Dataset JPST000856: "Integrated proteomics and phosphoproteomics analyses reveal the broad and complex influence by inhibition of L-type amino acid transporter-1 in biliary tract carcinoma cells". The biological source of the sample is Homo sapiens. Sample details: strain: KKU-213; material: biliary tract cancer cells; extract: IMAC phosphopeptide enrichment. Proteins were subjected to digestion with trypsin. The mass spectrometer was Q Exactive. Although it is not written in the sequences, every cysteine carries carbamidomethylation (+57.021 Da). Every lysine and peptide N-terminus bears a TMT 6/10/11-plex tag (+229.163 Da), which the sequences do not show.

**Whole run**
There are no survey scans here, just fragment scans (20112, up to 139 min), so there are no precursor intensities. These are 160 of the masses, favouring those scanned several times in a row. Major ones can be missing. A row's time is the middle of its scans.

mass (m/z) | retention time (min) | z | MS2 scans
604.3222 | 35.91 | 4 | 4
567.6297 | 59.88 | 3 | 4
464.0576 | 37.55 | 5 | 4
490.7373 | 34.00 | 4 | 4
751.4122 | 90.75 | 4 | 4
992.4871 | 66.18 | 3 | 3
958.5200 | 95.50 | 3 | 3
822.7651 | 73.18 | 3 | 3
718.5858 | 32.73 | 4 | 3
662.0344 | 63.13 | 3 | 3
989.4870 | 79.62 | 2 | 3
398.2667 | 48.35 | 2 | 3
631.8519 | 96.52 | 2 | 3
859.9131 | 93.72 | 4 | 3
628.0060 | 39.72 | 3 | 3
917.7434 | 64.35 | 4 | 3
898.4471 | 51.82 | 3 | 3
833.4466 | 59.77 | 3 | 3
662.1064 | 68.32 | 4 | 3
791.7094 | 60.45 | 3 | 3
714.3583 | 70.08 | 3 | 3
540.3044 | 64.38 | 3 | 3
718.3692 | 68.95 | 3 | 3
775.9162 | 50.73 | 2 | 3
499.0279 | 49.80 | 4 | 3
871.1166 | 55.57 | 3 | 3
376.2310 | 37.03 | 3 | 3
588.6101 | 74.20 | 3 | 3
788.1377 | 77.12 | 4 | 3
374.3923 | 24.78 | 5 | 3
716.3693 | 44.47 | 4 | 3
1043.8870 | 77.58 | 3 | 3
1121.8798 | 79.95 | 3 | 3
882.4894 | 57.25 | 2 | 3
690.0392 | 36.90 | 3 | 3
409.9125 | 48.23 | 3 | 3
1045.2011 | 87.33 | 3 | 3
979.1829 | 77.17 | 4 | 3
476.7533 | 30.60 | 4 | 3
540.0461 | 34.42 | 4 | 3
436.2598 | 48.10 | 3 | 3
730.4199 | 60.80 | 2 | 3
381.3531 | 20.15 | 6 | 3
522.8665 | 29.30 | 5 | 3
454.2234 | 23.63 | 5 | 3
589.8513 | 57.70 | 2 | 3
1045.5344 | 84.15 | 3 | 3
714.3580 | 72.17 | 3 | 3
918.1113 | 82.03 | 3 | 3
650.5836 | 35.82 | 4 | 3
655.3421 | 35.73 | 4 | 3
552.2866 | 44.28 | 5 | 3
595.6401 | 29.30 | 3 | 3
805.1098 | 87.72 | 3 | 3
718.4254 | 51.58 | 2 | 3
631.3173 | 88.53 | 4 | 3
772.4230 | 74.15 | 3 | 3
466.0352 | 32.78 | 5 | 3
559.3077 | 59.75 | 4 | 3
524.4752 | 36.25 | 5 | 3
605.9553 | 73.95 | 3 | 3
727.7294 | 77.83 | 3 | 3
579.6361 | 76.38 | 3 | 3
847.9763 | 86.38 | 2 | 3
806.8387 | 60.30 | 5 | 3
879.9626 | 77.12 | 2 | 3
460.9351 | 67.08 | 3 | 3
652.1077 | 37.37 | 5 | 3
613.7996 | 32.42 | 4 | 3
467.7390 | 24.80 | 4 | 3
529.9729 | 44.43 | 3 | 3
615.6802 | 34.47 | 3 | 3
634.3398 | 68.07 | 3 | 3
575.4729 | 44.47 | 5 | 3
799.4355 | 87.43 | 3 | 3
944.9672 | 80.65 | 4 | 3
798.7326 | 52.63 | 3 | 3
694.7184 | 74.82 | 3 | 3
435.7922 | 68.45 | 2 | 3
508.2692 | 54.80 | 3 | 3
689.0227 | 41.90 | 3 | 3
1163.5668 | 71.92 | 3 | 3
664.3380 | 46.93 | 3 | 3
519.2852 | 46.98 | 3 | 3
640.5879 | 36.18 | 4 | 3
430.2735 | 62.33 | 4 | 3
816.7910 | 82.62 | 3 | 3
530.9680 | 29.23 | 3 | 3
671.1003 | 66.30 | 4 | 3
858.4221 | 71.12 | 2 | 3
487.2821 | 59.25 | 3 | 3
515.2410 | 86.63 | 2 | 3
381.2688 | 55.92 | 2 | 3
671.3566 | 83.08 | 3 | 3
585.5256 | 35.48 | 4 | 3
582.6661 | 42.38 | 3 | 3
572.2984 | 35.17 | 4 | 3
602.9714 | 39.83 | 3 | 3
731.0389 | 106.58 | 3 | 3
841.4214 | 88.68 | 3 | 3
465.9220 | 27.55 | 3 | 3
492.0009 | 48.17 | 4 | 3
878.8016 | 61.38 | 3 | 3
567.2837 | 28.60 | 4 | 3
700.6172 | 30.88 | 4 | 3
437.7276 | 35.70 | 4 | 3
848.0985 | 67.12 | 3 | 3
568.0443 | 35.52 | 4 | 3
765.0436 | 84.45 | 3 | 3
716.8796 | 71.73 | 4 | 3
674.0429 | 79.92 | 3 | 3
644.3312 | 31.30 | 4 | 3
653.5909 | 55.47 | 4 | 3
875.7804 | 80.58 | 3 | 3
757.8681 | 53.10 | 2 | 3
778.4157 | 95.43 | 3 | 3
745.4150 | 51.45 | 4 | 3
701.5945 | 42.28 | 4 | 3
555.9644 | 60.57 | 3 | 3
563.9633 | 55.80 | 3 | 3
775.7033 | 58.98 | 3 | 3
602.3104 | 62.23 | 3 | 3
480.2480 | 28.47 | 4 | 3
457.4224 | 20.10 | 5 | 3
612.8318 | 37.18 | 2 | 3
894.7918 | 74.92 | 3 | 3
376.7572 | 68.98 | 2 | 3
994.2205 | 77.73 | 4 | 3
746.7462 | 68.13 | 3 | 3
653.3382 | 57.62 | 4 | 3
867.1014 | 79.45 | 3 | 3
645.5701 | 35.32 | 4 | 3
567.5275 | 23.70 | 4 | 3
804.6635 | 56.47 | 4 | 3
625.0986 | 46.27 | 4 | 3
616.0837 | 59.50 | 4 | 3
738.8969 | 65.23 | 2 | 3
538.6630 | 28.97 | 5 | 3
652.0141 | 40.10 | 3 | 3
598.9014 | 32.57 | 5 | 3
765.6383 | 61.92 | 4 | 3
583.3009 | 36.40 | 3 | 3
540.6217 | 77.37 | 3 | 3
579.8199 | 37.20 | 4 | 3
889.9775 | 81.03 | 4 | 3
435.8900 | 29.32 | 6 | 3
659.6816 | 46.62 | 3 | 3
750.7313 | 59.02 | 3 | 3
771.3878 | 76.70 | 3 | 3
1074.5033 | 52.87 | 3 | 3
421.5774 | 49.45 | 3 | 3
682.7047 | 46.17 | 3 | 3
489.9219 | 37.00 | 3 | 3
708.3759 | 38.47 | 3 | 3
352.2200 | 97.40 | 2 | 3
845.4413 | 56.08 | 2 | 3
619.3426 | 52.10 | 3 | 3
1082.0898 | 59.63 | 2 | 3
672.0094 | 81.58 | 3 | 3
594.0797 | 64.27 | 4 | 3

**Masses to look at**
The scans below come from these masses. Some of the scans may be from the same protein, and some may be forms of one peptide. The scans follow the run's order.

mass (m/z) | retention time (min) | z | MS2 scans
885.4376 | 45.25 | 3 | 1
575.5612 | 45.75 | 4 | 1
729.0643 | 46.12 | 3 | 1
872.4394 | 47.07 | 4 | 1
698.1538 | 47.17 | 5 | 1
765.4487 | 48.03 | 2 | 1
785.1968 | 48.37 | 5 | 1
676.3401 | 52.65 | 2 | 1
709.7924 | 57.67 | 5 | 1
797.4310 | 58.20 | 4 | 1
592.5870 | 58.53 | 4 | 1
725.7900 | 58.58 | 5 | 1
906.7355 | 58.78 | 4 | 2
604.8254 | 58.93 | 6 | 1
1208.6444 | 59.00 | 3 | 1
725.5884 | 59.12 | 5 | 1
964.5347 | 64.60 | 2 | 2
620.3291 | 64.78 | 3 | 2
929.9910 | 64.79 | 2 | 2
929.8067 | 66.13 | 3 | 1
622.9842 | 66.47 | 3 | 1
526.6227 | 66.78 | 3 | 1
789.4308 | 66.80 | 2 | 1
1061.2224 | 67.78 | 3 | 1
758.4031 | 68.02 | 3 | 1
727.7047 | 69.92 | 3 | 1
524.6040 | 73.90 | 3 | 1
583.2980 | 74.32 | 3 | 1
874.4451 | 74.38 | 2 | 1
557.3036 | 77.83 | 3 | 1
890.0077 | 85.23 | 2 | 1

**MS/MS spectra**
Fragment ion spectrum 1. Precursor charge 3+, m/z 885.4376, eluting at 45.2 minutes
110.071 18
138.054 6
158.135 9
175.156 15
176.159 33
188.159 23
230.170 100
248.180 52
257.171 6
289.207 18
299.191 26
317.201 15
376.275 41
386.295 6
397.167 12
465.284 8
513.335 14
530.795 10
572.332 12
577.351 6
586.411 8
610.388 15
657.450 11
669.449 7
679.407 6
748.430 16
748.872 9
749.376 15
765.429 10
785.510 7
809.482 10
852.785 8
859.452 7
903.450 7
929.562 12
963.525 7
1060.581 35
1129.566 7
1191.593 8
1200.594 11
Possible identities:
1) S[Phospho]PSHSSSNRPFTPPTSTGGSK (prob. 85%)
Fragment annotation: {"376.28": "y1", "577.35": "y4", "765.43": "y6", "963.53": "y8", "1060.58": "y9", "530.80": "y9(2+)", "1129.57": "y20(2+)", "397.17": "b1", "748.87": "b12-H3PO4(2+)", "852.79": "parent-H3PO4(3+)", "110.07": "imm(H)", "230.17": "cleaved tag", "749.38": "b12-H3PO4(2+) isotope"}

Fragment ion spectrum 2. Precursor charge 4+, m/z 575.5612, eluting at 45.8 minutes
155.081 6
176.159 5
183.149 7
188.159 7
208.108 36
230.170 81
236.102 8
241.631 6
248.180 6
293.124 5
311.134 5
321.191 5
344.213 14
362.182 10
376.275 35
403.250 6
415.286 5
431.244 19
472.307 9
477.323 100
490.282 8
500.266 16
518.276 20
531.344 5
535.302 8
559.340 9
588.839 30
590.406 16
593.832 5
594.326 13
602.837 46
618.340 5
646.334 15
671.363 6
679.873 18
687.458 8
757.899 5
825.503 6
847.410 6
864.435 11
Possible identities:
1) NSSQSGGKPGSS[Phospho]PITK (prob. 85%)
2) NSSQSGGKPGS[Phospho]SPITK (prob. 15%)
Too few site-determining ions to place the modification firmly.
Fragment annotation for the leading candidate: {"376.28": "y1", "477.32": "y2", "590.41": "y3", "687.46": "y4", "344.21": "b1", "431.24": "b2", "518.28": "b3", "646.33": "b4", "847.41": "b7", "602.84": "b8(2+)", "679.87": "b10(2+)", "500.27": "b3-H2O", "593.83": "b8-H2O(2+)", "594.33": "b8-NH3(2+)", "671.36": "b10-NH3(2+)", "757.90": "b12-H3PO4(2+)", "403.25": "a2", "490.28": "a3", "618.34": "a4", "155.08": "PG internal", "415.29": "GK internal", "472.31": "GGK internal", "559.34": "SGGK internal", "230.17": "cleaved tag"}

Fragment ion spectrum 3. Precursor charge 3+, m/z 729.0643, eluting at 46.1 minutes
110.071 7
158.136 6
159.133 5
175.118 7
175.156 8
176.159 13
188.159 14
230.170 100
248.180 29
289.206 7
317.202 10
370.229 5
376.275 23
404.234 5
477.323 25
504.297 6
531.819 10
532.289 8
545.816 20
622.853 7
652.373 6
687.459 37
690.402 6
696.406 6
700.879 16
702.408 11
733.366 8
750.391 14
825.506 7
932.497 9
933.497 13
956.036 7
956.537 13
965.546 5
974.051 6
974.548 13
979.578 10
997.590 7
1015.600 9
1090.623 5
Compared with scan 2, this peptide measures about 114.04 Da lighter. Recurring here: that scan's y1, y2 and y4. Shifted by that mass, divided by the ion's charge: that scan's b2 to 317.20 (b1 here), b3 to 404.23 (b2 here), b4 to 532.29 (b3 here), b7 to 733.37 (b6 here), b8(2+) to 545.82 (b7(2+) here).
Possible identities:
1) SSQSGGKPGSS[Phospho]PITK (prob. 85%)
2) SSQSGGKPGS[Phospho]SPITK (prob. 10%)
Too few site-determining ions to place the modification firmly.
Fragment annotation for the leading candidate: {"376.28": "y1", "477.32": "y2", "687.46": "y4", "317.20": "b1", "404.23": "b2", "532.29": "b3", "733.37": "b6", "1090.62": "b7", "545.82": "b7(2+)", "622.85": "b9(2+)", "997.59": "y8-H3PO4", "700.88": "b11-H3PO4(2+)", "289.21": "a1", "504.30": "a3", "696.41": "parent-H3PO4(3+)", "230.17": "cleaved tag"}

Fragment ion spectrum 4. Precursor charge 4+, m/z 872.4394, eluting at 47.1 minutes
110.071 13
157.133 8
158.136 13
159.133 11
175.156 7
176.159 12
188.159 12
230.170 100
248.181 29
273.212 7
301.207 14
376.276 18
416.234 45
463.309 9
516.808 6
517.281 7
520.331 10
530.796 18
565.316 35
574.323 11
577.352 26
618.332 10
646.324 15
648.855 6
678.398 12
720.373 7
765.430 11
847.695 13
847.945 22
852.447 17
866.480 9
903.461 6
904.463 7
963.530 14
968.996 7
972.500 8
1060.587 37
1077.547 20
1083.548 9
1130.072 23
Possible identities:
1) ADTEGKS[Phospho]PSHSSSNRPFTPPTSTGGSK as its M+2 isotope (prob. 75%)
2) ADTEGKSPS[Phospho]HSSSNRPFTPPTSTGGSK as its M+2 isotope (prob. 10%)
Too few site-determining ions to place the modification firmly.
Fragment annotation for the leading candidate: {"376.28": "y1", "463.31": "y2", "520.33": "y3", "577.35": "y4", "678.40": "y5", "765.43": "y6", "866.48": "y7", "963.53": "y8", "969.00": "y17(2+)", "301.21": "b1", "416.23": "b2", "517.28": "b3", "646.32": "b4", "565.32": "b7-H3PO4(2+)", "273.21": "a1", "618.33": "a4", "110.07": "imm(H)", "230.17": "cleaved tag"}

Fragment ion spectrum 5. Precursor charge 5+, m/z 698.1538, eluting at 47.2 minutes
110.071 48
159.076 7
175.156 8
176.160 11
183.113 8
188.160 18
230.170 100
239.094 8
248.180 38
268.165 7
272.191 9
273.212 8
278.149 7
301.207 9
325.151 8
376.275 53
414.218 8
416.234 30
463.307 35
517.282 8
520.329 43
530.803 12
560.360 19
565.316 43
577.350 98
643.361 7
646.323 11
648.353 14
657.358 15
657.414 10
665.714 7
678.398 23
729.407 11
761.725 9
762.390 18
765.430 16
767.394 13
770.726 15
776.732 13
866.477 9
Possible identities:
1) ADTEGKS[Phospho]PSHSSSNRPFTPPTSTGGSK as its M+2 isotope (prob. 95%)
Fragment annotation: {"376.28": "y1", "463.31": "y2", "520.33": "y3", "577.35": "y4", "678.40": "y5", "765.43": "y6", "866.48": "y7", "301.21": "b1", "416.23": "b2", "517.28": "b3", "646.32": "b4", "530.80": "b6(2+)", "565.32": "b7-H3PO4(2+)", "657.36": "b9-H3PO4(2+)", "273.21": "a1", "159.08": "TG internal", "110.07": "imm(H)", "230.17": "cleaved tag"}

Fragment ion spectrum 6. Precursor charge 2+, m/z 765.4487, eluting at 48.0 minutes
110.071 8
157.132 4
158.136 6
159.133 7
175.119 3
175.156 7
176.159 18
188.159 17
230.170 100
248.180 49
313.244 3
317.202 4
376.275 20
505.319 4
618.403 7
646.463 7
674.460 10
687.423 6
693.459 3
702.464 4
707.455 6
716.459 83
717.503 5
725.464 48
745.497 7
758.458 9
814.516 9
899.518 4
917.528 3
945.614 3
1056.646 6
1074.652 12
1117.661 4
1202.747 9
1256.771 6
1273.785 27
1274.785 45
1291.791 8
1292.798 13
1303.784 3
Possible identities:
1) SKAS[Phospho]LEK (prob. 99%)
Fragment annotation: {"376.28": "y1", "505.32": "y2", "618.40": "y3", "317.20": "b1", "674.46": "b2", "745.50": "b3", "687.42": "y4-H3PO4", "758.46": "y5-H3PO4", "814.52": "b4-H3PO4", "1056.65": "b6-H3PO4", "646.46": "a2", "717.50": "a3", "716.46": "parent-H3PO4(2+)", "230.17": "cleaved tag"}

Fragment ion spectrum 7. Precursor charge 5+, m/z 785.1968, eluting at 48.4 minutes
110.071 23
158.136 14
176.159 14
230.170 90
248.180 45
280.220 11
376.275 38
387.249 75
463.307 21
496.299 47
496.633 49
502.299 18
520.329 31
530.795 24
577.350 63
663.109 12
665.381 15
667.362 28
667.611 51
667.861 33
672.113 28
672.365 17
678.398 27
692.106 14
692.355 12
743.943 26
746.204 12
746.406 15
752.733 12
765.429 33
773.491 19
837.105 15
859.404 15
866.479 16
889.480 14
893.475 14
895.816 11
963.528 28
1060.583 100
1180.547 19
Possible identities:
1) KADTEGKS[Phospho]PSHSSSNRPFT[Phospho]PPTSTGGSK (prob. 25%)
2) KADTEGKS[Phospho]PSHS[Phospho]SSNRPFTPPTSTGGSK (prob. 15%)
3) KADTEGKS[Phospho]PSHSS[Phospho]SNRPFTPPTSTGGSK (prob. 15%)
4) KADTEGKS[Phospho]PSHSSS[Phospho]NRPFTPPTSTGGSK (prob. 15%)
Too few site-determining ions to place the modification firmly.
Fragment annotation for the leading candidate: {"376.28": "y1", "463.31": "y2", "520.33": "y3", "577.35": "y4", "678.40": "y5", "765.43": "y6", "866.48": "y7", "963.53": "y8", "773.49": "b3", "387.25": "b3(2+)", "502.30": "b5(2+)", "743.94": "b8-H3PO4(2+)", "110.07": "imm(H)", "230.17": "cleaved tag"}

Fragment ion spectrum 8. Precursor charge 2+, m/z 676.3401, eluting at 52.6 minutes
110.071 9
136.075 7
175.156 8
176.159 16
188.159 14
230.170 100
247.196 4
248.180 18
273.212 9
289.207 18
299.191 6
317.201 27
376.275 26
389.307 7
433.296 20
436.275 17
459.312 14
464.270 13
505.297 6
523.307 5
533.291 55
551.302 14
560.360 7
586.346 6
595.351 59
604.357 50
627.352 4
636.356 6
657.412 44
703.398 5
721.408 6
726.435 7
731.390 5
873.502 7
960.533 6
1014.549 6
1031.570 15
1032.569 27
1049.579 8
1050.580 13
Possible identities:
1) SFS[Phospho]PTM[Oxidation]K (prob. 85%)
2) SFSPT[Phospho]M[Oxidation]K (prob. 10%)
Too few site-determining ions to place the modification firmly.
Fragment annotation for the leading candidate: {"376.28": "y1", "523.31": "y2", "721.41": "y4", "317.20": "b1", "464.27": "b2", "459.31": "y2-CH4SO", "505.30": "y2-H2O", "560.36": "y3-CH4SO", "657.41": "y4-CH4SO", "703.40": "y4-H2O", "533.29": "b3-H3PO4", "731.39": "b5-H3PO4", "289.21": "a1", "436.28": "a2", "627.35": "parent-H3PO4(2+)", "230.17": "cleaved tag"}

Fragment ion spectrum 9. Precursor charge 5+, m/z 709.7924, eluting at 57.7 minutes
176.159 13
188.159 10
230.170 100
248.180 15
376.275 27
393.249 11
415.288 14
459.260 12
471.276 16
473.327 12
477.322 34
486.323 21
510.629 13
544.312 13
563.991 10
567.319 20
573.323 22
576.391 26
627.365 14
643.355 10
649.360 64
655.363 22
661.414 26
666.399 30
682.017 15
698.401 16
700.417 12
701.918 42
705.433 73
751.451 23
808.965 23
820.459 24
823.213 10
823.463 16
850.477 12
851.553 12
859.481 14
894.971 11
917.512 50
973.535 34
Possible identities:
1) KESKEEET[Phospho]SIDVAGKPN[Deamidated]EVTK (prob. 90%)
Fragment annotation: {"376.28": "y1", "477.32": "y2", "576.39": "y3", "705.43": "y4", "820.46": "y5", "917.51": "y6", "459.26": "y6(2+)", "666.40": "y8(2+)", "701.92": "y9(2+)", "751.45": "y10(2+)", "808.97": "y11(2+)", "682.02": "b11(3+)", "393.25": "b3-H2O(2+)", "859.48": "b9-H3PO4(2+)", "973.54": "b11-H3PO4(2+)", "415.29": "GK internal", "486.32": "AGK internal", "627.37": "GKPN[Deamidated] internal", "230.17": "cleaved tag"}

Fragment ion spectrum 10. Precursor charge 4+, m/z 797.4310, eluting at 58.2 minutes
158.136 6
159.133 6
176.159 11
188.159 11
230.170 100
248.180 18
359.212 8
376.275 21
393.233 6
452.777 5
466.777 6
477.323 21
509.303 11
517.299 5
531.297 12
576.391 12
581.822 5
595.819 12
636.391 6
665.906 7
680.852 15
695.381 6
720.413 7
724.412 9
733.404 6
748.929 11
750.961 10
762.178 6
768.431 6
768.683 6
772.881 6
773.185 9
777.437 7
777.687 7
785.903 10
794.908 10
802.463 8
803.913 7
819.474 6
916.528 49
Relative to scan 9, this peptide measures about 358.23 Da lighter. Recurring here: that scan's y1, y2 and y3.
Possible identities:
1) ESKEEETS[Phospho]IDVAGKPNEVTK (prob. 65%)
2) ESKEEET[Phospho]SIDVAGKPNEVTK (prob. 35%)
Too few site-determining ions to place the modification firmly.
Fragment annotation for the leading candidate: {"376.28": "y1", "477.32": "y2", "576.39": "y3", "819.47": "y5", "916.53": "y6", "665.91": "y8(2+)", "750.96": "y10(2+)", "359.21": "b1", "466.78": "b4(2+)", "531.30": "b5(2+)", "595.82": "b6(2+)", "680.85": "b8-H3PO4(2+)", "794.91": "b10-H3PO4(2+)", "230.17": "cleaved tag"}

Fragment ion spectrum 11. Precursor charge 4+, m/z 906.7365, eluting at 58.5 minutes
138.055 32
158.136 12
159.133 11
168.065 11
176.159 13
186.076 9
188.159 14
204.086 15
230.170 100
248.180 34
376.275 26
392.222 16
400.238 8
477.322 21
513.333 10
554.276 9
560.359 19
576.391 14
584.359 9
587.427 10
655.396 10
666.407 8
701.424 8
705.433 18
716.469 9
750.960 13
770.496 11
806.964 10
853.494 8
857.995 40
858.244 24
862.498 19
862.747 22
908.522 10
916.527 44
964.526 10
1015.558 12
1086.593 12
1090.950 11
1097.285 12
Possible identities:
1) KES[Phospho]KEEET[Phospho]SIDVAGKPNEVTK (prob. 50%)
2) KES[Phospho]KEEETS[Phospho]IDVAGKPNEVTK (prob. 35%)
3) KESKEEET[Phospho]S[Phospho]IDVAGKPNEVTK (prob. 15%)
Too few site-determining ions to place the modification firmly.
Fragment annotation for the leading candidate: {"376.28": "y1", "477.32": "y2", "576.39": "y3", "705.43": "y4", "916.53": "y6", "701.42": "y9(2+)", "750.96": "y10(2+)", "908.52": "y13(2+)", "587.43": "b1", "716.47": "b2", "230.17": "cleaved tag"}

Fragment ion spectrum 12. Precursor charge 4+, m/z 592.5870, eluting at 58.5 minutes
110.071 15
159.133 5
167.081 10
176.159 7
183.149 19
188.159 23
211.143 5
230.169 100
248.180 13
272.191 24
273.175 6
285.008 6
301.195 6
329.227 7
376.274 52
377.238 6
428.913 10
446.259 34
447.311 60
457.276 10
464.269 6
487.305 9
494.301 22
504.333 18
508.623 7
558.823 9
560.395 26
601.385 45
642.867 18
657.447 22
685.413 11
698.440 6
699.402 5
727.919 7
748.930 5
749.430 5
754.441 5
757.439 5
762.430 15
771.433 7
Possible identities:
1) RKEDEVS[Phospho]IGSAPLAK (prob. 99%)
Fragment annotation: {"376.27": "y1", "447.31": "y2", "560.40": "y3", "657.45": "y4", "329.23": "y4(2+)", "494.30": "b4(2+)", "558.82": "b5(2+)", "272.19": "y3-NH3(2+)", "642.87": "b7-H3PO4(2+)", "699.40": "b8-H3PO4(2+)", "727.92": "b9-H3PO4(2+)", "771.43": "b10-H3PO4(2+)", "230.17": "cleaved tag"}

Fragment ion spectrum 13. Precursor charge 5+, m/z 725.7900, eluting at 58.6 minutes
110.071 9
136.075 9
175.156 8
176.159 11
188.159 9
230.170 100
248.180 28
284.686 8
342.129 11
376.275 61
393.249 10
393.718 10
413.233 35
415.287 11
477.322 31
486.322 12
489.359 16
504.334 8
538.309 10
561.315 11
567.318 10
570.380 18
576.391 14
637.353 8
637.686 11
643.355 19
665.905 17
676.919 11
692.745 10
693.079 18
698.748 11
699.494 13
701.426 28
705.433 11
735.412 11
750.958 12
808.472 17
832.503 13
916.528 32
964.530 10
Possible identities:
1) KES[Phospho]KEEETS[Phospho]IDVAGKPNEVTK as its M+1 isotope (prob. 45%)
2) KES[Phospho]KEEET[Phospho]SIDVAGKPNEVTK as its M+1 isotope (prob. 40%)
3) KESKEEET[Phospho]S[Phospho]IDVAGKPNEVTK as its M+1 isotope (prob. 10%)
Too few site-determining ions to place the modification firmly.
Fragment annotation for the leading candidate: {"376.28": "y1", "477.32": "y2", "576.39": "y3", "705.43": "y4", "916.53": "y6", "665.91": "y8(2+)", "701.43": "y9(2+)", "750.96": "y10(2+)", "808.47": "y11(2+)", "393.25": "b3-H3PO4(2+)", "486.32": "AGK internal", "230.17": "cleaved tag"}

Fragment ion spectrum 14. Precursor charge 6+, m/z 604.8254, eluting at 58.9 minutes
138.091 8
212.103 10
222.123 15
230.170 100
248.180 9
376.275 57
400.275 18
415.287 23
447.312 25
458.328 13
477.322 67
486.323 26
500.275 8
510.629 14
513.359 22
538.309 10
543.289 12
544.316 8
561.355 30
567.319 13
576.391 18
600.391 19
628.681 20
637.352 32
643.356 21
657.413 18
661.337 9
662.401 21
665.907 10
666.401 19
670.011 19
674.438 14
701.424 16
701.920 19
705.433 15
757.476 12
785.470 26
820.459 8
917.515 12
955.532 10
Possible identities:
1) KES[Phospho]KEEETS[Phospho]IDVAGKPNEVTK (prob. 35%)
2) KES[Phospho]KEEET[Phospho]SIDVAGKPNEVTK (prob. 25%)
3) KESKEEET[Phospho]S[Phospho]IDVAGKPNEVTK (prob. 25%)
Too few site-determining ions to place the modification firmly.
Fragment annotation for the leading candidate: {"376.28": "y1", "477.32": "y2", "576.39": "y3", "705.43": "y4", "665.91": "y8(2+)", "701.42": "y9(2+)", "500.28": "b6(3+)", "543.29": "b7(3+)", "486.32": "AGK internal", "230.17": "cleaved tag", "701.92": "y9(2+) isotope"}

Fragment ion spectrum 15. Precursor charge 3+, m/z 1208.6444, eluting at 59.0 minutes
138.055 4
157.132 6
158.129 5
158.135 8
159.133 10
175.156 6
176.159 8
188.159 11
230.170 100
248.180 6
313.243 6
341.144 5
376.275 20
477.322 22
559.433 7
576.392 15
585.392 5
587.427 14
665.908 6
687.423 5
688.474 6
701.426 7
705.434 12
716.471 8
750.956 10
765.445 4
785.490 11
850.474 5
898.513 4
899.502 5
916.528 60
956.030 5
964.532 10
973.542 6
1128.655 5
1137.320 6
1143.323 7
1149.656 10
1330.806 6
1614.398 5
Against scan 9, this peptide measures about 78.99 Da heavier. Shared peaks include that scan's y1, y2, y3 and y4.
Possible identities:
1) KES[Phospho]KEEETS[Phospho]IDVAGKPNEVTK (prob. 60%)
2) KES[Phospho]KEEET[Phospho]SIDVAGKPNEVTK (prob. 35%)
Too few site-determining ions to place the modification firmly.
Fragment annotation for the leading candidate: {"376.28": "y1", "477.32": "y2", "576.39": "y3", "705.43": "y4", "916.53": "y6", "1330.81": "y8", "665.91": "y8(2+)", "701.43": "y9(2+)", "750.96": "y10(2+)", "587.43": "b1", "716.47": "b2", "687.42": "y4-H2O", "898.51": "y6-H2O", "899.50": "y6-NH3", "785.49": "b3-H3PO4", "765.45": "b7-H3PO4(2+)", "559.43": "a1", "688.47": "a2", "341.14": "PNE internal", "585.39": "VAGK internal", "230.17": "cleaved tag"}

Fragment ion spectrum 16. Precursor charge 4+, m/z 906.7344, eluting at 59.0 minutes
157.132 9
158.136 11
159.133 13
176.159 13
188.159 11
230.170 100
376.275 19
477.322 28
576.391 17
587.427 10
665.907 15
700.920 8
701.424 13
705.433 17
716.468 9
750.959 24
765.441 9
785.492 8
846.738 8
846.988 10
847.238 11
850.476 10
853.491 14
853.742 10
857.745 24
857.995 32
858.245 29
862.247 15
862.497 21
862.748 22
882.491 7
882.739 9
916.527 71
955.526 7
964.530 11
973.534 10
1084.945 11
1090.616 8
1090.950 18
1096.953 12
Compared with scan 9, the neutral mass is about 78.98 Da heavier. The peaks in common include scan 9's y1, y2, y3 and y4.
Possible identities:
1) KES[Phospho]KEEETS[Phospho]IDVAGKPNEVTK (prob. 60%)
2) KES[Phospho]KEEET[Phospho]SIDVAGKPNEVTK (prob. 40%)
Too few site-determining ions to place the modification firmly.
Fragment annotation for the leading candidate: {"376.28": "y1", "477.32": "y2", "576.39": "y3", "705.43": "y4", "916.53": "y6", "665.91": "y8(2+)", "701.42": "y9(2+)", "750.96": "y10(2+)", "587.43": "b1", "716.47": "b2", "785.49": "b3-H3PO4", "700.92": "b6-H3PO4(2+)", "765.44": "b7-H3PO4(2+)", "230.17": "cleaved tag"}

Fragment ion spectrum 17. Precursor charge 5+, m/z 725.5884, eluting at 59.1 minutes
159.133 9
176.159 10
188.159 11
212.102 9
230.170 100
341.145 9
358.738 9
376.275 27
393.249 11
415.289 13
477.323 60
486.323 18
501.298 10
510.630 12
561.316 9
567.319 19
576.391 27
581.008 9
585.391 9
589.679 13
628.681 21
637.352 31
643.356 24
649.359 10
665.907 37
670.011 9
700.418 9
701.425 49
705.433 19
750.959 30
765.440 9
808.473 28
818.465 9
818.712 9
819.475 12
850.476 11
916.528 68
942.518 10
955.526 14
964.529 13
Compared with scan 9, the neutral mass is about 78.98 Da heavier. Recurring here: that scan's y1, y2, y3 and y4.
Possible identities:
1) KES[Phospho]KEEETS[Phospho]IDVAGKPNEVTK (prob. 55%)
2) KES[Phospho]KEEET[Phospho]SIDVAGKPNEVTK (prob. 40%)
Too few site-determining ions to place the modification firmly.
Fragment annotation for the leading candidate: {"376.28": "y1", "477.32": "y2", "576.39": "y3", "705.43": "y4", "819.48": "y5", "916.53": "y6", "665.91": "y8(2+)", "701.43": "y9(2+)", "750.96": "y10(2+)", "808.47": "y11(2+)", "358.74": "b2(2+)", "393.25": "b3-H3PO4(2+)", "765.44": "b7-H3PO4(2+)", "212.10": "PN internal", "341.15": "PNE internal", "486.32": "AGK internal", "585.39": "VAGK internal", "230.17": "cleaved tag"}

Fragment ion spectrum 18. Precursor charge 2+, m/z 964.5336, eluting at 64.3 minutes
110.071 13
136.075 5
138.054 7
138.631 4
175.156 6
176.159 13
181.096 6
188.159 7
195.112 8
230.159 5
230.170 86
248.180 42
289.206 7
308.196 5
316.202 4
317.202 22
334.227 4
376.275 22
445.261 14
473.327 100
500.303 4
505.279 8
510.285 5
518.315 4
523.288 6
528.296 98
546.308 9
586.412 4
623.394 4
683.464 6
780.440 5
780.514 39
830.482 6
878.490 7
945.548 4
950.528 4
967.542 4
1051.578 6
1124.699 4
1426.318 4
Possible identities:
1) SQTPPGVAT[Phospho]PPIPK (prob. 75%)
2) SQT[Phospho]PPGVATPPIPK (prob. 25%)
Too few site-determining ions to place the modification firmly.
Fragment annotation for the leading candidate: {"376.28": "y1", "473.33": "y2", "586.41": "y3", "683.46": "y4", "780.51": "y5", "317.20": "b1", "445.26": "b2", "546.31": "b3", "967.54": "b8", "528.30": "b3-H2O", "878.49": "b7-H2O", "289.21": "a1", "518.32": "a3", "195.11": "PP internal", "308.20": "PPI internal", "230.17": "cleaved tag"}

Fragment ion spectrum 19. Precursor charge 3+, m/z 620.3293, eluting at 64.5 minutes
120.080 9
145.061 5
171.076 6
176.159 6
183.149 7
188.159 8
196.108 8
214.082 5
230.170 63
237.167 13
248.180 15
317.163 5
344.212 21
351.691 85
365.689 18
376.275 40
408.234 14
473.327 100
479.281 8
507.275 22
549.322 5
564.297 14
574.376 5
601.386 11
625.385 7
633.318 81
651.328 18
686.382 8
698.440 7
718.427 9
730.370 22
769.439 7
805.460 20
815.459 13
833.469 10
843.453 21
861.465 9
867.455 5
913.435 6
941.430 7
Possible identities:
1) NYGS[Phospho]PLISGSTPK (prob. 99%)
Fragment annotation: {"376.28": "y1", "473.33": "y2", "237.17": "y2(2+)", "574.38": "y3", "718.43": "y5", "805.46": "y6", "344.21": "b1", "507.28": "b2", "564.30": "b3", "941.43": "b6", "633.32": "b4-H3PO4", "730.37": "b5-H3PO4", "843.45": "b6-H3PO4", "479.28": "a2", "913.44": "a6", "145.06": "SG internal", "230.17": "cleaved tag"}

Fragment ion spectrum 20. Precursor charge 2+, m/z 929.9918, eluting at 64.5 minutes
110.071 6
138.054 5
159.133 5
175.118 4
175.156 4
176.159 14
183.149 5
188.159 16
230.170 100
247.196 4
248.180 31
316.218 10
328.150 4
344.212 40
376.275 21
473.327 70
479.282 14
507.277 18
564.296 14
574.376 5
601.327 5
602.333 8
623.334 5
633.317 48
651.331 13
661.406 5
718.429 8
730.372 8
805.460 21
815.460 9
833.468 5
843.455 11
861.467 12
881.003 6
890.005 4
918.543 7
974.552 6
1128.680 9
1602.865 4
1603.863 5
The same neutral mass as scan 19, in a different charge state and at about the same time. Shared peaks include scan 19's b1, b2, b3, y1, y2, y3, y5 and y6.
Possible identities:
1) NYGS[Phospho]PLISGSTPK (prob. 99%)
Fragment annotation: {"376.28": "y1", "473.33": "y2", "574.38": "y3", "661.41": "y4", "718.43": "y5", "805.46": "y6", "918.54": "y7", "1128.68": "y9", "344.21": "b1", "507.28": "b2", "564.30": "b3", "633.32": "b4-H3PO4", "730.37": "b5-H3PO4", "843.46": "b6-H3PO4", "316.22": "a1", "479.28": "a2", "881.00": "parent-H3PO4(2+)", "230.17": "cleaved tag"}

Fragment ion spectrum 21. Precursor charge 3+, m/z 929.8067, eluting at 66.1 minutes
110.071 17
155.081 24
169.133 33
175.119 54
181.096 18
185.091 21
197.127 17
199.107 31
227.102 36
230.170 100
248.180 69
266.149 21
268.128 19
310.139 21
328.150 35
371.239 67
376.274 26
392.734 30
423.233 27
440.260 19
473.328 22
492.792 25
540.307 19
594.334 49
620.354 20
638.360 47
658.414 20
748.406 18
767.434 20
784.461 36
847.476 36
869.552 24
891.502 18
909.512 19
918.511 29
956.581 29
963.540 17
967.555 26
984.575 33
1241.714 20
Possible identities:
1) RGNLNLSPTSPETMAGPVPTS[Phospho]PVR (prob. 90%)
Fragment annotation: {"175.12": "y1", "371.24": "y3", "784.46": "b5", "392.73": "b5(2+)", "984.58": "b7", "492.79": "b7(2+)", "748.41": "b12(2+)", "440.26": "y4-H3PO4", "638.36": "y6-H3PO4", "891.50": "y9-H3PO4", "540.31": "b3-NH3", "767.43": "b5-NH3", "967.56": "b7-NH3", "956.58": "a7", "310.14": "PET-H2O internal", "328.15": "PET internal", "230.17": "cleaved tag"}

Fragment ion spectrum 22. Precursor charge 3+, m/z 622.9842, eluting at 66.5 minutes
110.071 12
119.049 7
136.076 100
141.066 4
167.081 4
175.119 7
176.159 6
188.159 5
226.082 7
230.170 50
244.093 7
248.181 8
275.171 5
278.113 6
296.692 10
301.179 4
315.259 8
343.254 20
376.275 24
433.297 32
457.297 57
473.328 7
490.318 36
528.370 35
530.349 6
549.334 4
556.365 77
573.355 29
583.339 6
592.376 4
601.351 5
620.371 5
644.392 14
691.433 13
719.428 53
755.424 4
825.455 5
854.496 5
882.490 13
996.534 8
Possible identities:
1) INVYYNEAT[Phospho]GGK (prob. 99%)
Fragment annotation: {"376.28": "y1", "433.30": "y2", "490.32": "y3", "343.25": "b1", "457.30": "b2", "556.37": "b3", "719.43": "b4", "882.49": "b5", "996.53": "b6", "573.36": "y4-H3PO4", "644.39": "y5-H3PO4", "315.26": "a1", "528.37": "a3", "691.43": "a4", "854.50": "a5", "226.08": "NE-H2O internal", "244.09": "NE internal", "278.11": "YN internal", "136.08": "imm(Y)", "230.17": "cleaved tag"}

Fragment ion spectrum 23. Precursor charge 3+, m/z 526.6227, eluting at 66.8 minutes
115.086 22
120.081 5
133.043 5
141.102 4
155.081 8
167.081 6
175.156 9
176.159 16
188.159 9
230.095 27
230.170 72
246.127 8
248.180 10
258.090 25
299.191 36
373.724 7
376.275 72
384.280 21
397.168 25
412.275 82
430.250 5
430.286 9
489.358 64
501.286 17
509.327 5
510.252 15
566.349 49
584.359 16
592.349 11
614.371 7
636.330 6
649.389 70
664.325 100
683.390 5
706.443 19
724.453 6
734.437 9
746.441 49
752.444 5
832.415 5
Possible identities:
1) S[Phospho]LPGPAPCLK (prob. 99%)
Fragment annotation: {"376.28": "y1", "489.36": "y2", "649.39": "y3", "746.44": "y4", "373.72": "y4(2+)", "397.17": "b1", "510.25": "b2", "664.33": "b4", "832.42": "b6", "412.28": "b2-H3PO4", "509.33": "b3-H3PO4", "566.35": "b4-H3PO4", "734.44": "b6-H3PO4", "636.33": "a4", "155.08": "PG internal", "230.10": "PC-CO internal", "258.09": "PC internal", "133.04": "imm(C(cam))", "230.17": "cleaved tag"}

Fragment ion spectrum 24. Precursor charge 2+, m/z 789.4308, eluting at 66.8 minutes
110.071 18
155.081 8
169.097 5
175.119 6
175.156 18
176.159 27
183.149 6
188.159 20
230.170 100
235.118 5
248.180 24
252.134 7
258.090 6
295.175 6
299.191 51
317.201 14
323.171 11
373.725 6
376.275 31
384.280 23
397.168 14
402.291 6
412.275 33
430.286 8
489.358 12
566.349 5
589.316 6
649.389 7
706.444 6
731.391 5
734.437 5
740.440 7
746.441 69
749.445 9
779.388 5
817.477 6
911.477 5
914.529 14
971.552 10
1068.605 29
Same neutral mass as scan 23, at another charge and at about the same time. Shared peaks include that scan's b1, y1, y2, y3 and y4.
Possible identities:
1) S[Phospho]LPGPAPCLK (prob. 99%)
Fragment annotation: {"376.28": "y1", "489.36": "y2", "649.39": "y3", "746.44": "y4", "817.48": "y5", "914.53": "y6", "971.55": "y7", "1068.61": "y8", "397.17": "b1", "412.28": "b2-H3PO4", "566.35": "b4-H3PO4", "734.44": "b6-H3PO4", "740.44": "parent-H3PO4(2+)", "252.13": "PGP internal", "323.17": "PGPA internal", "230.17": "cleaved tag"}

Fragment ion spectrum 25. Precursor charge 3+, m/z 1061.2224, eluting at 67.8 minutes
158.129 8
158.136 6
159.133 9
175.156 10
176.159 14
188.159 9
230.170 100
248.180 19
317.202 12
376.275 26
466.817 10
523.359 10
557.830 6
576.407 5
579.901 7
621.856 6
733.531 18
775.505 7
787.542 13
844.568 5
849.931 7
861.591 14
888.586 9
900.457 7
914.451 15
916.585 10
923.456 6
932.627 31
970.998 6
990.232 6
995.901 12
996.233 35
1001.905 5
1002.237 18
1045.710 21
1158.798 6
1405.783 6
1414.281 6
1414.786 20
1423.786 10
Possible identities:
1) SLKES[Phospho]EQES[Phospho]EEEILAQKK (prob. 99%)
Fragment annotation: {"376.28": "y1", "733.53": "y2", "861.59": "y3", "932.63": "y4", "466.82": "y4(2+)", "1045.71": "y5", "523.36": "y5(2+)", "1158.80": "y6", "579.90": "y6(2+)", "317.20": "b1", "787.54": "b3", "916.59": "b4", "844.57": "y3-NH3", "557.83": "b6-H3PO4(2+)", "621.86": "b7-H3PO4(2+)", "888.59": "a4", "230.17": "cleaved tag"}

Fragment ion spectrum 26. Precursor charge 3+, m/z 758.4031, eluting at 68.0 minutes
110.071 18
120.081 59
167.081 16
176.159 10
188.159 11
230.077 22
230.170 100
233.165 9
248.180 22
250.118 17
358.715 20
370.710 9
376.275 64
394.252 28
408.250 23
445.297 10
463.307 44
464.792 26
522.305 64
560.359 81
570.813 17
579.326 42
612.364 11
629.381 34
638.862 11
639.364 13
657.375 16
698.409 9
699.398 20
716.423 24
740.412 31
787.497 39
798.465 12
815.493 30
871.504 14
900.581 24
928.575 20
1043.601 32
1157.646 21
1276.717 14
Possible identities:
1) RTAASVLN[Deamidated]NFIES[Phospho]PSK (prob. 90%)
Fragment annotation: {"376.28": "y1", "463.31": "y2", "560.36": "y3", "716.42": "b5", "358.72": "b5(2+)", "815.49": "b6", "408.25": "b6(2+)", "928.58": "b7", "464.79": "b7(2+)", "1043.60": "b8", "522.31": "b8(2+)", "1157.65": "b9", "579.33": "b9(2+)", "445.30": "y2-H2O", "871.50": "y6-H3PO4", "612.36": "b4-NH3", "698.41": "b5-H2O", "699.40": "b5-NH3", "798.47": "b6-NH3", "570.81": "b9-NH3(2+)", "787.50": "a6", "900.58": "a7", "230.08": "N[Deamidated]N internal", "120.08": "imm(F)", "230.17": "cleaved tag"}

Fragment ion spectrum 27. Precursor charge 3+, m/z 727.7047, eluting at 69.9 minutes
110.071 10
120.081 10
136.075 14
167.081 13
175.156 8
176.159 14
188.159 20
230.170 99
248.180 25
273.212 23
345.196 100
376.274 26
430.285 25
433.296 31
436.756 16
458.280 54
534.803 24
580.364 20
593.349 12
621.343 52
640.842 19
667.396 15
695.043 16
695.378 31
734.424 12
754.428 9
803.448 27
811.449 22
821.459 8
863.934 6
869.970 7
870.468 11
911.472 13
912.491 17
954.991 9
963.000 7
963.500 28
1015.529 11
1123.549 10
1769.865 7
Possible identities:
1) DIYLS[Phospho]PDRTGSSFGK (prob. 99%)
Fragment annotation: {"376.27": "y1", "433.30": "y2", "580.36": "y3", "667.40": "y4", "754.43": "y5", "811.45": "y6", "912.49": "y7", "534.80": "y8(2+)", "640.84": "y10(2+)", "345.20": "b1", "458.28": "b2", "621.34": "b3", "734.42": "b4", "869.97": "y14-H3PO4(2+)", "803.45": "b5-H3PO4", "1015.53": "b7-H3PO4", "430.29": "a2", "593.35": "a3", "695.04": "parent-H3PO4(3+)", "120.08": "imm(F)", "136.08": "imm(Y)", "230.17": "cleaved tag", "695.38": "parent-H3PO4(3+) isotope", "870.47": "y14-H3PO4(2+) isotope"}

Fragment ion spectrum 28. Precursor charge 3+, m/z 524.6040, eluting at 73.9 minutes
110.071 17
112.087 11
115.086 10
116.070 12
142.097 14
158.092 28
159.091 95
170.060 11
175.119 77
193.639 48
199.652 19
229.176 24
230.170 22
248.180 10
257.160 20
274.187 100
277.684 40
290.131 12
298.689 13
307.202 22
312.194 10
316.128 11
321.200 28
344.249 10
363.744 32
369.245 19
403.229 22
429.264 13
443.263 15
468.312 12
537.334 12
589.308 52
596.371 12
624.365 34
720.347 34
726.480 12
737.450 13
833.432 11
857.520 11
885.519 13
Possible identities:
1) RVS[Phospho]SLMWEVR (prob. 90%)
2) RVSS[Phospho]LMWEVR (prob. 5%)
Too few site-determining ions to place the modification firmly.
Fragment annotation for the leading candidate: {"175.12": "y1", "274.19": "y2", "403.23": "y3", "589.31": "y4", "720.35": "y5", "833.43": "y6", "193.64": "b1(2+)", "158.09": "y1-NH3", "257.16": "y2-NH3", "468.31": "b2-NH3", "277.68": "b3-H3PO4(2+)", "321.20": "b4-H3PO4(2+)", "885.52": "b6-H3PO4", "443.26": "b6-H3PO4(2+)", "316.13": "WE internal", "112.09": "imm(R-NH3)", "159.09": "imm(W)", "230.17": "cleaved tag"}

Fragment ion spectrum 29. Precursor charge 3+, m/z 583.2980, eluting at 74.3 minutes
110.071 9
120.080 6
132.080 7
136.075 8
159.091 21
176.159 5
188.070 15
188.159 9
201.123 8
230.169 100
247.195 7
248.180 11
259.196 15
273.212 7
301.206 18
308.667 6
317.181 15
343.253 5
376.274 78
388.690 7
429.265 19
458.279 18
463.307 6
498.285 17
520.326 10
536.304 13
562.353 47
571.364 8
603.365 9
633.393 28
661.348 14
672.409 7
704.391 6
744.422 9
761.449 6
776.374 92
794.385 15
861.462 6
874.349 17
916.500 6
Possible identities:
1) AQS[Phospho]YDIQAWK (prob. 99%)
Fragment annotation: {"376.27": "y1", "562.35": "y2", "633.39": "y3", "761.45": "y4", "301.21": "b1", "429.27": "b2", "874.35": "b5", "744.42": "y4-NH3", "498.29": "b3-H3PO4", "661.35": "b4-H3PO4", "776.37": "b5-H3PO4", "273.21": "a1", "136.08": "imm(Y)", "159.09": "imm(W)", "230.17": "cleaved tag"}

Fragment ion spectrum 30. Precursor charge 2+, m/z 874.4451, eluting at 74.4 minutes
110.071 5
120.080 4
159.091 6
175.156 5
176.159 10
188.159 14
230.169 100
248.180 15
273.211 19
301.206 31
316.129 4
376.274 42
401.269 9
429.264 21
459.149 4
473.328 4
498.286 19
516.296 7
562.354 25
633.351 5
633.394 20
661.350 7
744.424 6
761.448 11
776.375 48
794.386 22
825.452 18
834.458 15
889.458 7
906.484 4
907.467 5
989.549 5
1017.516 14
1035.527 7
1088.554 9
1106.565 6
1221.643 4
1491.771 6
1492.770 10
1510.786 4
The same neutral mass as scan 29, in a different charge state and at about the same time. Shared peaks include that scan's b1, b2, y1, y2, y3 and y4.
Possible identities:
1) AQS[Phospho]YDIQAWK (prob. 99%)
Fragment annotation: {"376.27": "y1", "562.35": "y2", "633.39": "y3", "761.45": "y4", "301.21": "b1", "429.26": "b2", "744.42": "y4-NH3", "1221.64": "y8-H3PO4", "498.29": "b3-H3PO4", "661.35": "b4-H3PO4", "776.38": "b5-H3PO4", "889.46": "b6-H3PO4", "1017.52": "b7-H3PO4", "1088.55": "b8-H3PO4", "273.21": "a1", "401.27": "a2", "825.45": "parent-H3PO4(2+)", "159.09": "imm(W)", "230.17": "cleaved tag"}

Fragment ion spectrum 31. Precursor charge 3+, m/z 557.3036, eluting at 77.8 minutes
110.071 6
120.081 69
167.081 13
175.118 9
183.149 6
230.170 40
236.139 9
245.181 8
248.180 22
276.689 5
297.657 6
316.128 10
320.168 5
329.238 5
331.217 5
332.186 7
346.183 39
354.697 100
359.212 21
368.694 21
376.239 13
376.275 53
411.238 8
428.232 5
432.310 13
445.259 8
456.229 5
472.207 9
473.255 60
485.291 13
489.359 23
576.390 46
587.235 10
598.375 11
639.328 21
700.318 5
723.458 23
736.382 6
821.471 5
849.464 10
Possible identities:
1) ENPS[Phospho]PLFSIK (prob. 99%)
Fragment annotation: {"376.28": "y1", "489.36": "y2", "245.18": "y2(2+)", "576.39": "y3", "723.46": "y4", "359.21": "b1", "473.26": "b2", "456.23": "b2-NH3", "639.33": "b4-H3PO4", "736.38": "b5-H3PO4", "849.46": "b6-H3PO4", "331.22": "a1", "445.26": "a2", "120.08": "imm(F)", "230.17": "cleaved tag"}

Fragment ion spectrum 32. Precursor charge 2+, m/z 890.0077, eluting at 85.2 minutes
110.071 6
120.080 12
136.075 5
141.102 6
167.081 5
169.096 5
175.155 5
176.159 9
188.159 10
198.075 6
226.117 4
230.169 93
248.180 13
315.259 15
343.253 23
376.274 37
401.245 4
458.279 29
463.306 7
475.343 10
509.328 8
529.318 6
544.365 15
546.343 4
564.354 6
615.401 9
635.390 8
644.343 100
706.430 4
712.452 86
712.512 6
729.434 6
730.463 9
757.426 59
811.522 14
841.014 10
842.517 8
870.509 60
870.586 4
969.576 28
Possible identities:
1) LDADLLVPAS[Phospho]VK (prob. 99%)
Fragment annotation: {"376.27": "y1", "475.34": "y2", "343.25": "b1", "458.28": "b2", "529.32": "b3", "644.34": "b4", "757.43": "b5", "870.51": "b6", "969.58": "b7", "544.37": "y3-H3PO4", "615.40": "y4-H3PO4", "712.45": "y5-H3PO4", "811.52": "y6-H3PO4", "315.26": "a1", "729.43": "a5", "842.52": "a6", "841.01": "parent-H3PO4(2+)", "141.10": "PA-CO internal", "169.10": "PA internal", "230.17": "cleaved tag"}

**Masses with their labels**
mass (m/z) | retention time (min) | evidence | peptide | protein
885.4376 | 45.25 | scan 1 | S[Phospho]PSHSSSNRPFTPPTSTGGSK | MED1
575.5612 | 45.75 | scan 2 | NSSQSGGKPGSS[Phospho]PITK (site uncertain) | MED1
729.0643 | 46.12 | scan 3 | SSQSGGKPGSS[Phospho]PITK (site uncertain) | MED1
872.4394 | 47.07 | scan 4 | ADTEGKS[Phospho]PSHSSSNRPFTPPTSTGGSK as its M+2 isotope (site uncertain) | MED1
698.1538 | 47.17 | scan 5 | ADTEGKS[Phospho]PSHSSSNRPFTPPTSTGGSK as its M+2 isotope | MED1
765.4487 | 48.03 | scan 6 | SKAS[Phospho]LEK | SLC16A1
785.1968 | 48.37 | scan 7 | KADTEGKS[Phospho]PSHSSSNRPFT[Phospho]PPTSTGGSK (only a guess) | MED1, if the peptide is right
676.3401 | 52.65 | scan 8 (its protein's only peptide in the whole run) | SFS[Phospho]PTM[Oxidation]K (site uncertain) | SBNO1 (rests on one peptide)
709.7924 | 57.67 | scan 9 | KESKEEET[Phospho]SIDVAGKPN[Deamidated]EVTK | SLC16A1
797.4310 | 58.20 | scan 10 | ESKEEETS[Phospho]IDVAGKPNEVTK (site uncertain) | SLC16A1
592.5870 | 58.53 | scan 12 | RKEDEVS[Phospho]IGSAPLAK | VPS13B
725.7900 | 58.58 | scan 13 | KES[Phospho]KEEETS[Phospho]IDVAGKPNEVTK as its M+1 isotope (site uncertain) | SLC16A1
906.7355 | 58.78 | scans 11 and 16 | KES[Phospho]KEEETS[Phospho]IDVAGKPNEVTK (site uncertain) | SLC16A1
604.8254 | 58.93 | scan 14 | KES[Phospho]KEEETS[Phospho]IDVAGKPNEVTK (site uncertain) | SLC16A1
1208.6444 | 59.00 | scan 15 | KES[Phospho]KEEETS[Phospho]IDVAGKPNEVTK (site uncertain) | SLC16A1
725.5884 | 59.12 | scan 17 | KES[Phospho]KEEETS[Phospho]IDVAGKPNEVTK (site uncertain) | SLC16A1
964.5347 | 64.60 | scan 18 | SQTPPGVAT[Phospho]PPIPK (site uncertain) | MED1
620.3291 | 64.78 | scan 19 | NYGS[Phospho]PLISGSTPK | MED1
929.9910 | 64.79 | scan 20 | NYGS[Phospho]PLISGSTPK | MED1
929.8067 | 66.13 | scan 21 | RGNLNLSPTSPETMAGPVPTS[Phospho]PVR | VPS13B
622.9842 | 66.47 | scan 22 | INVYYNEAT[Phospho]GGK | TUBB4B
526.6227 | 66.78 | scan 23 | S[Phospho]LPGPAPCLK | AMPD2
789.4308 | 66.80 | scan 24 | S[Phospho]LPGPAPCLK | AMPD2
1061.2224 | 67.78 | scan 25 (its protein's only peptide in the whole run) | SLKES[Phospho]EQES[Phospho]EEEILAQKK | HIRIP3 (rests on one peptide)
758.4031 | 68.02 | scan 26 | RTAASVLN[Deamidated]NFIES[Phospho]PSK | TET2
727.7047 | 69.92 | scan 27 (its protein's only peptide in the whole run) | DIYLS[Phospho]PDRTGSSFGK | ZRSR2 (rests on one peptide)
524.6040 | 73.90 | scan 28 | RVS[Phospho]SLMWEVR (site uncertain) | PHIP
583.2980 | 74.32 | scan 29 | AQS[Phospho]YDIQAWK | PHIP
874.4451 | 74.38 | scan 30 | AQS[Phospho]YDIQAWK | PHIP
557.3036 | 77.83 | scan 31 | ENPS[Phospho]PLFSIK | PHRF1
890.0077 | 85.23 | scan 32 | LDADLLVPAS[Phospho]VK | PHIP

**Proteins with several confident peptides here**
- Scans 1, 2, 3, 4, 5, 18, 19 and 20: 6 peptides of Mediator of RNA polymerase II transcription subunit 1 (MED1, Q15648). These scans cover residues 1015-1041, 1049-1062, 1145-1160 and 1430-1442 of its 1581 residues. Scan 7 may belong here too.
- Scans 6, 9, 10, 11, 13, 14, 15, 16 and 17: 3 peptides of Monocarboxylate transporter 1 (SLC16A1, P53985). These scans cover residues 210-216 and 459-479 of its 500 residues.
- Scans 12 and 21: 2 peptides of Intermembrane lipid transfer protein VPS13B (VPS13B, Q7Z7G8). These scans cover residues 993-1007 and 1243-1266 of its 4022 residues.
- Scans 28, 29, 30 and 32: 3 peptides of PH-interacting protein (PHIP, Q8WWQ0). These scans cover residues 1220-1229, 1313-1322 and 1725-1736 of its 1821 residues.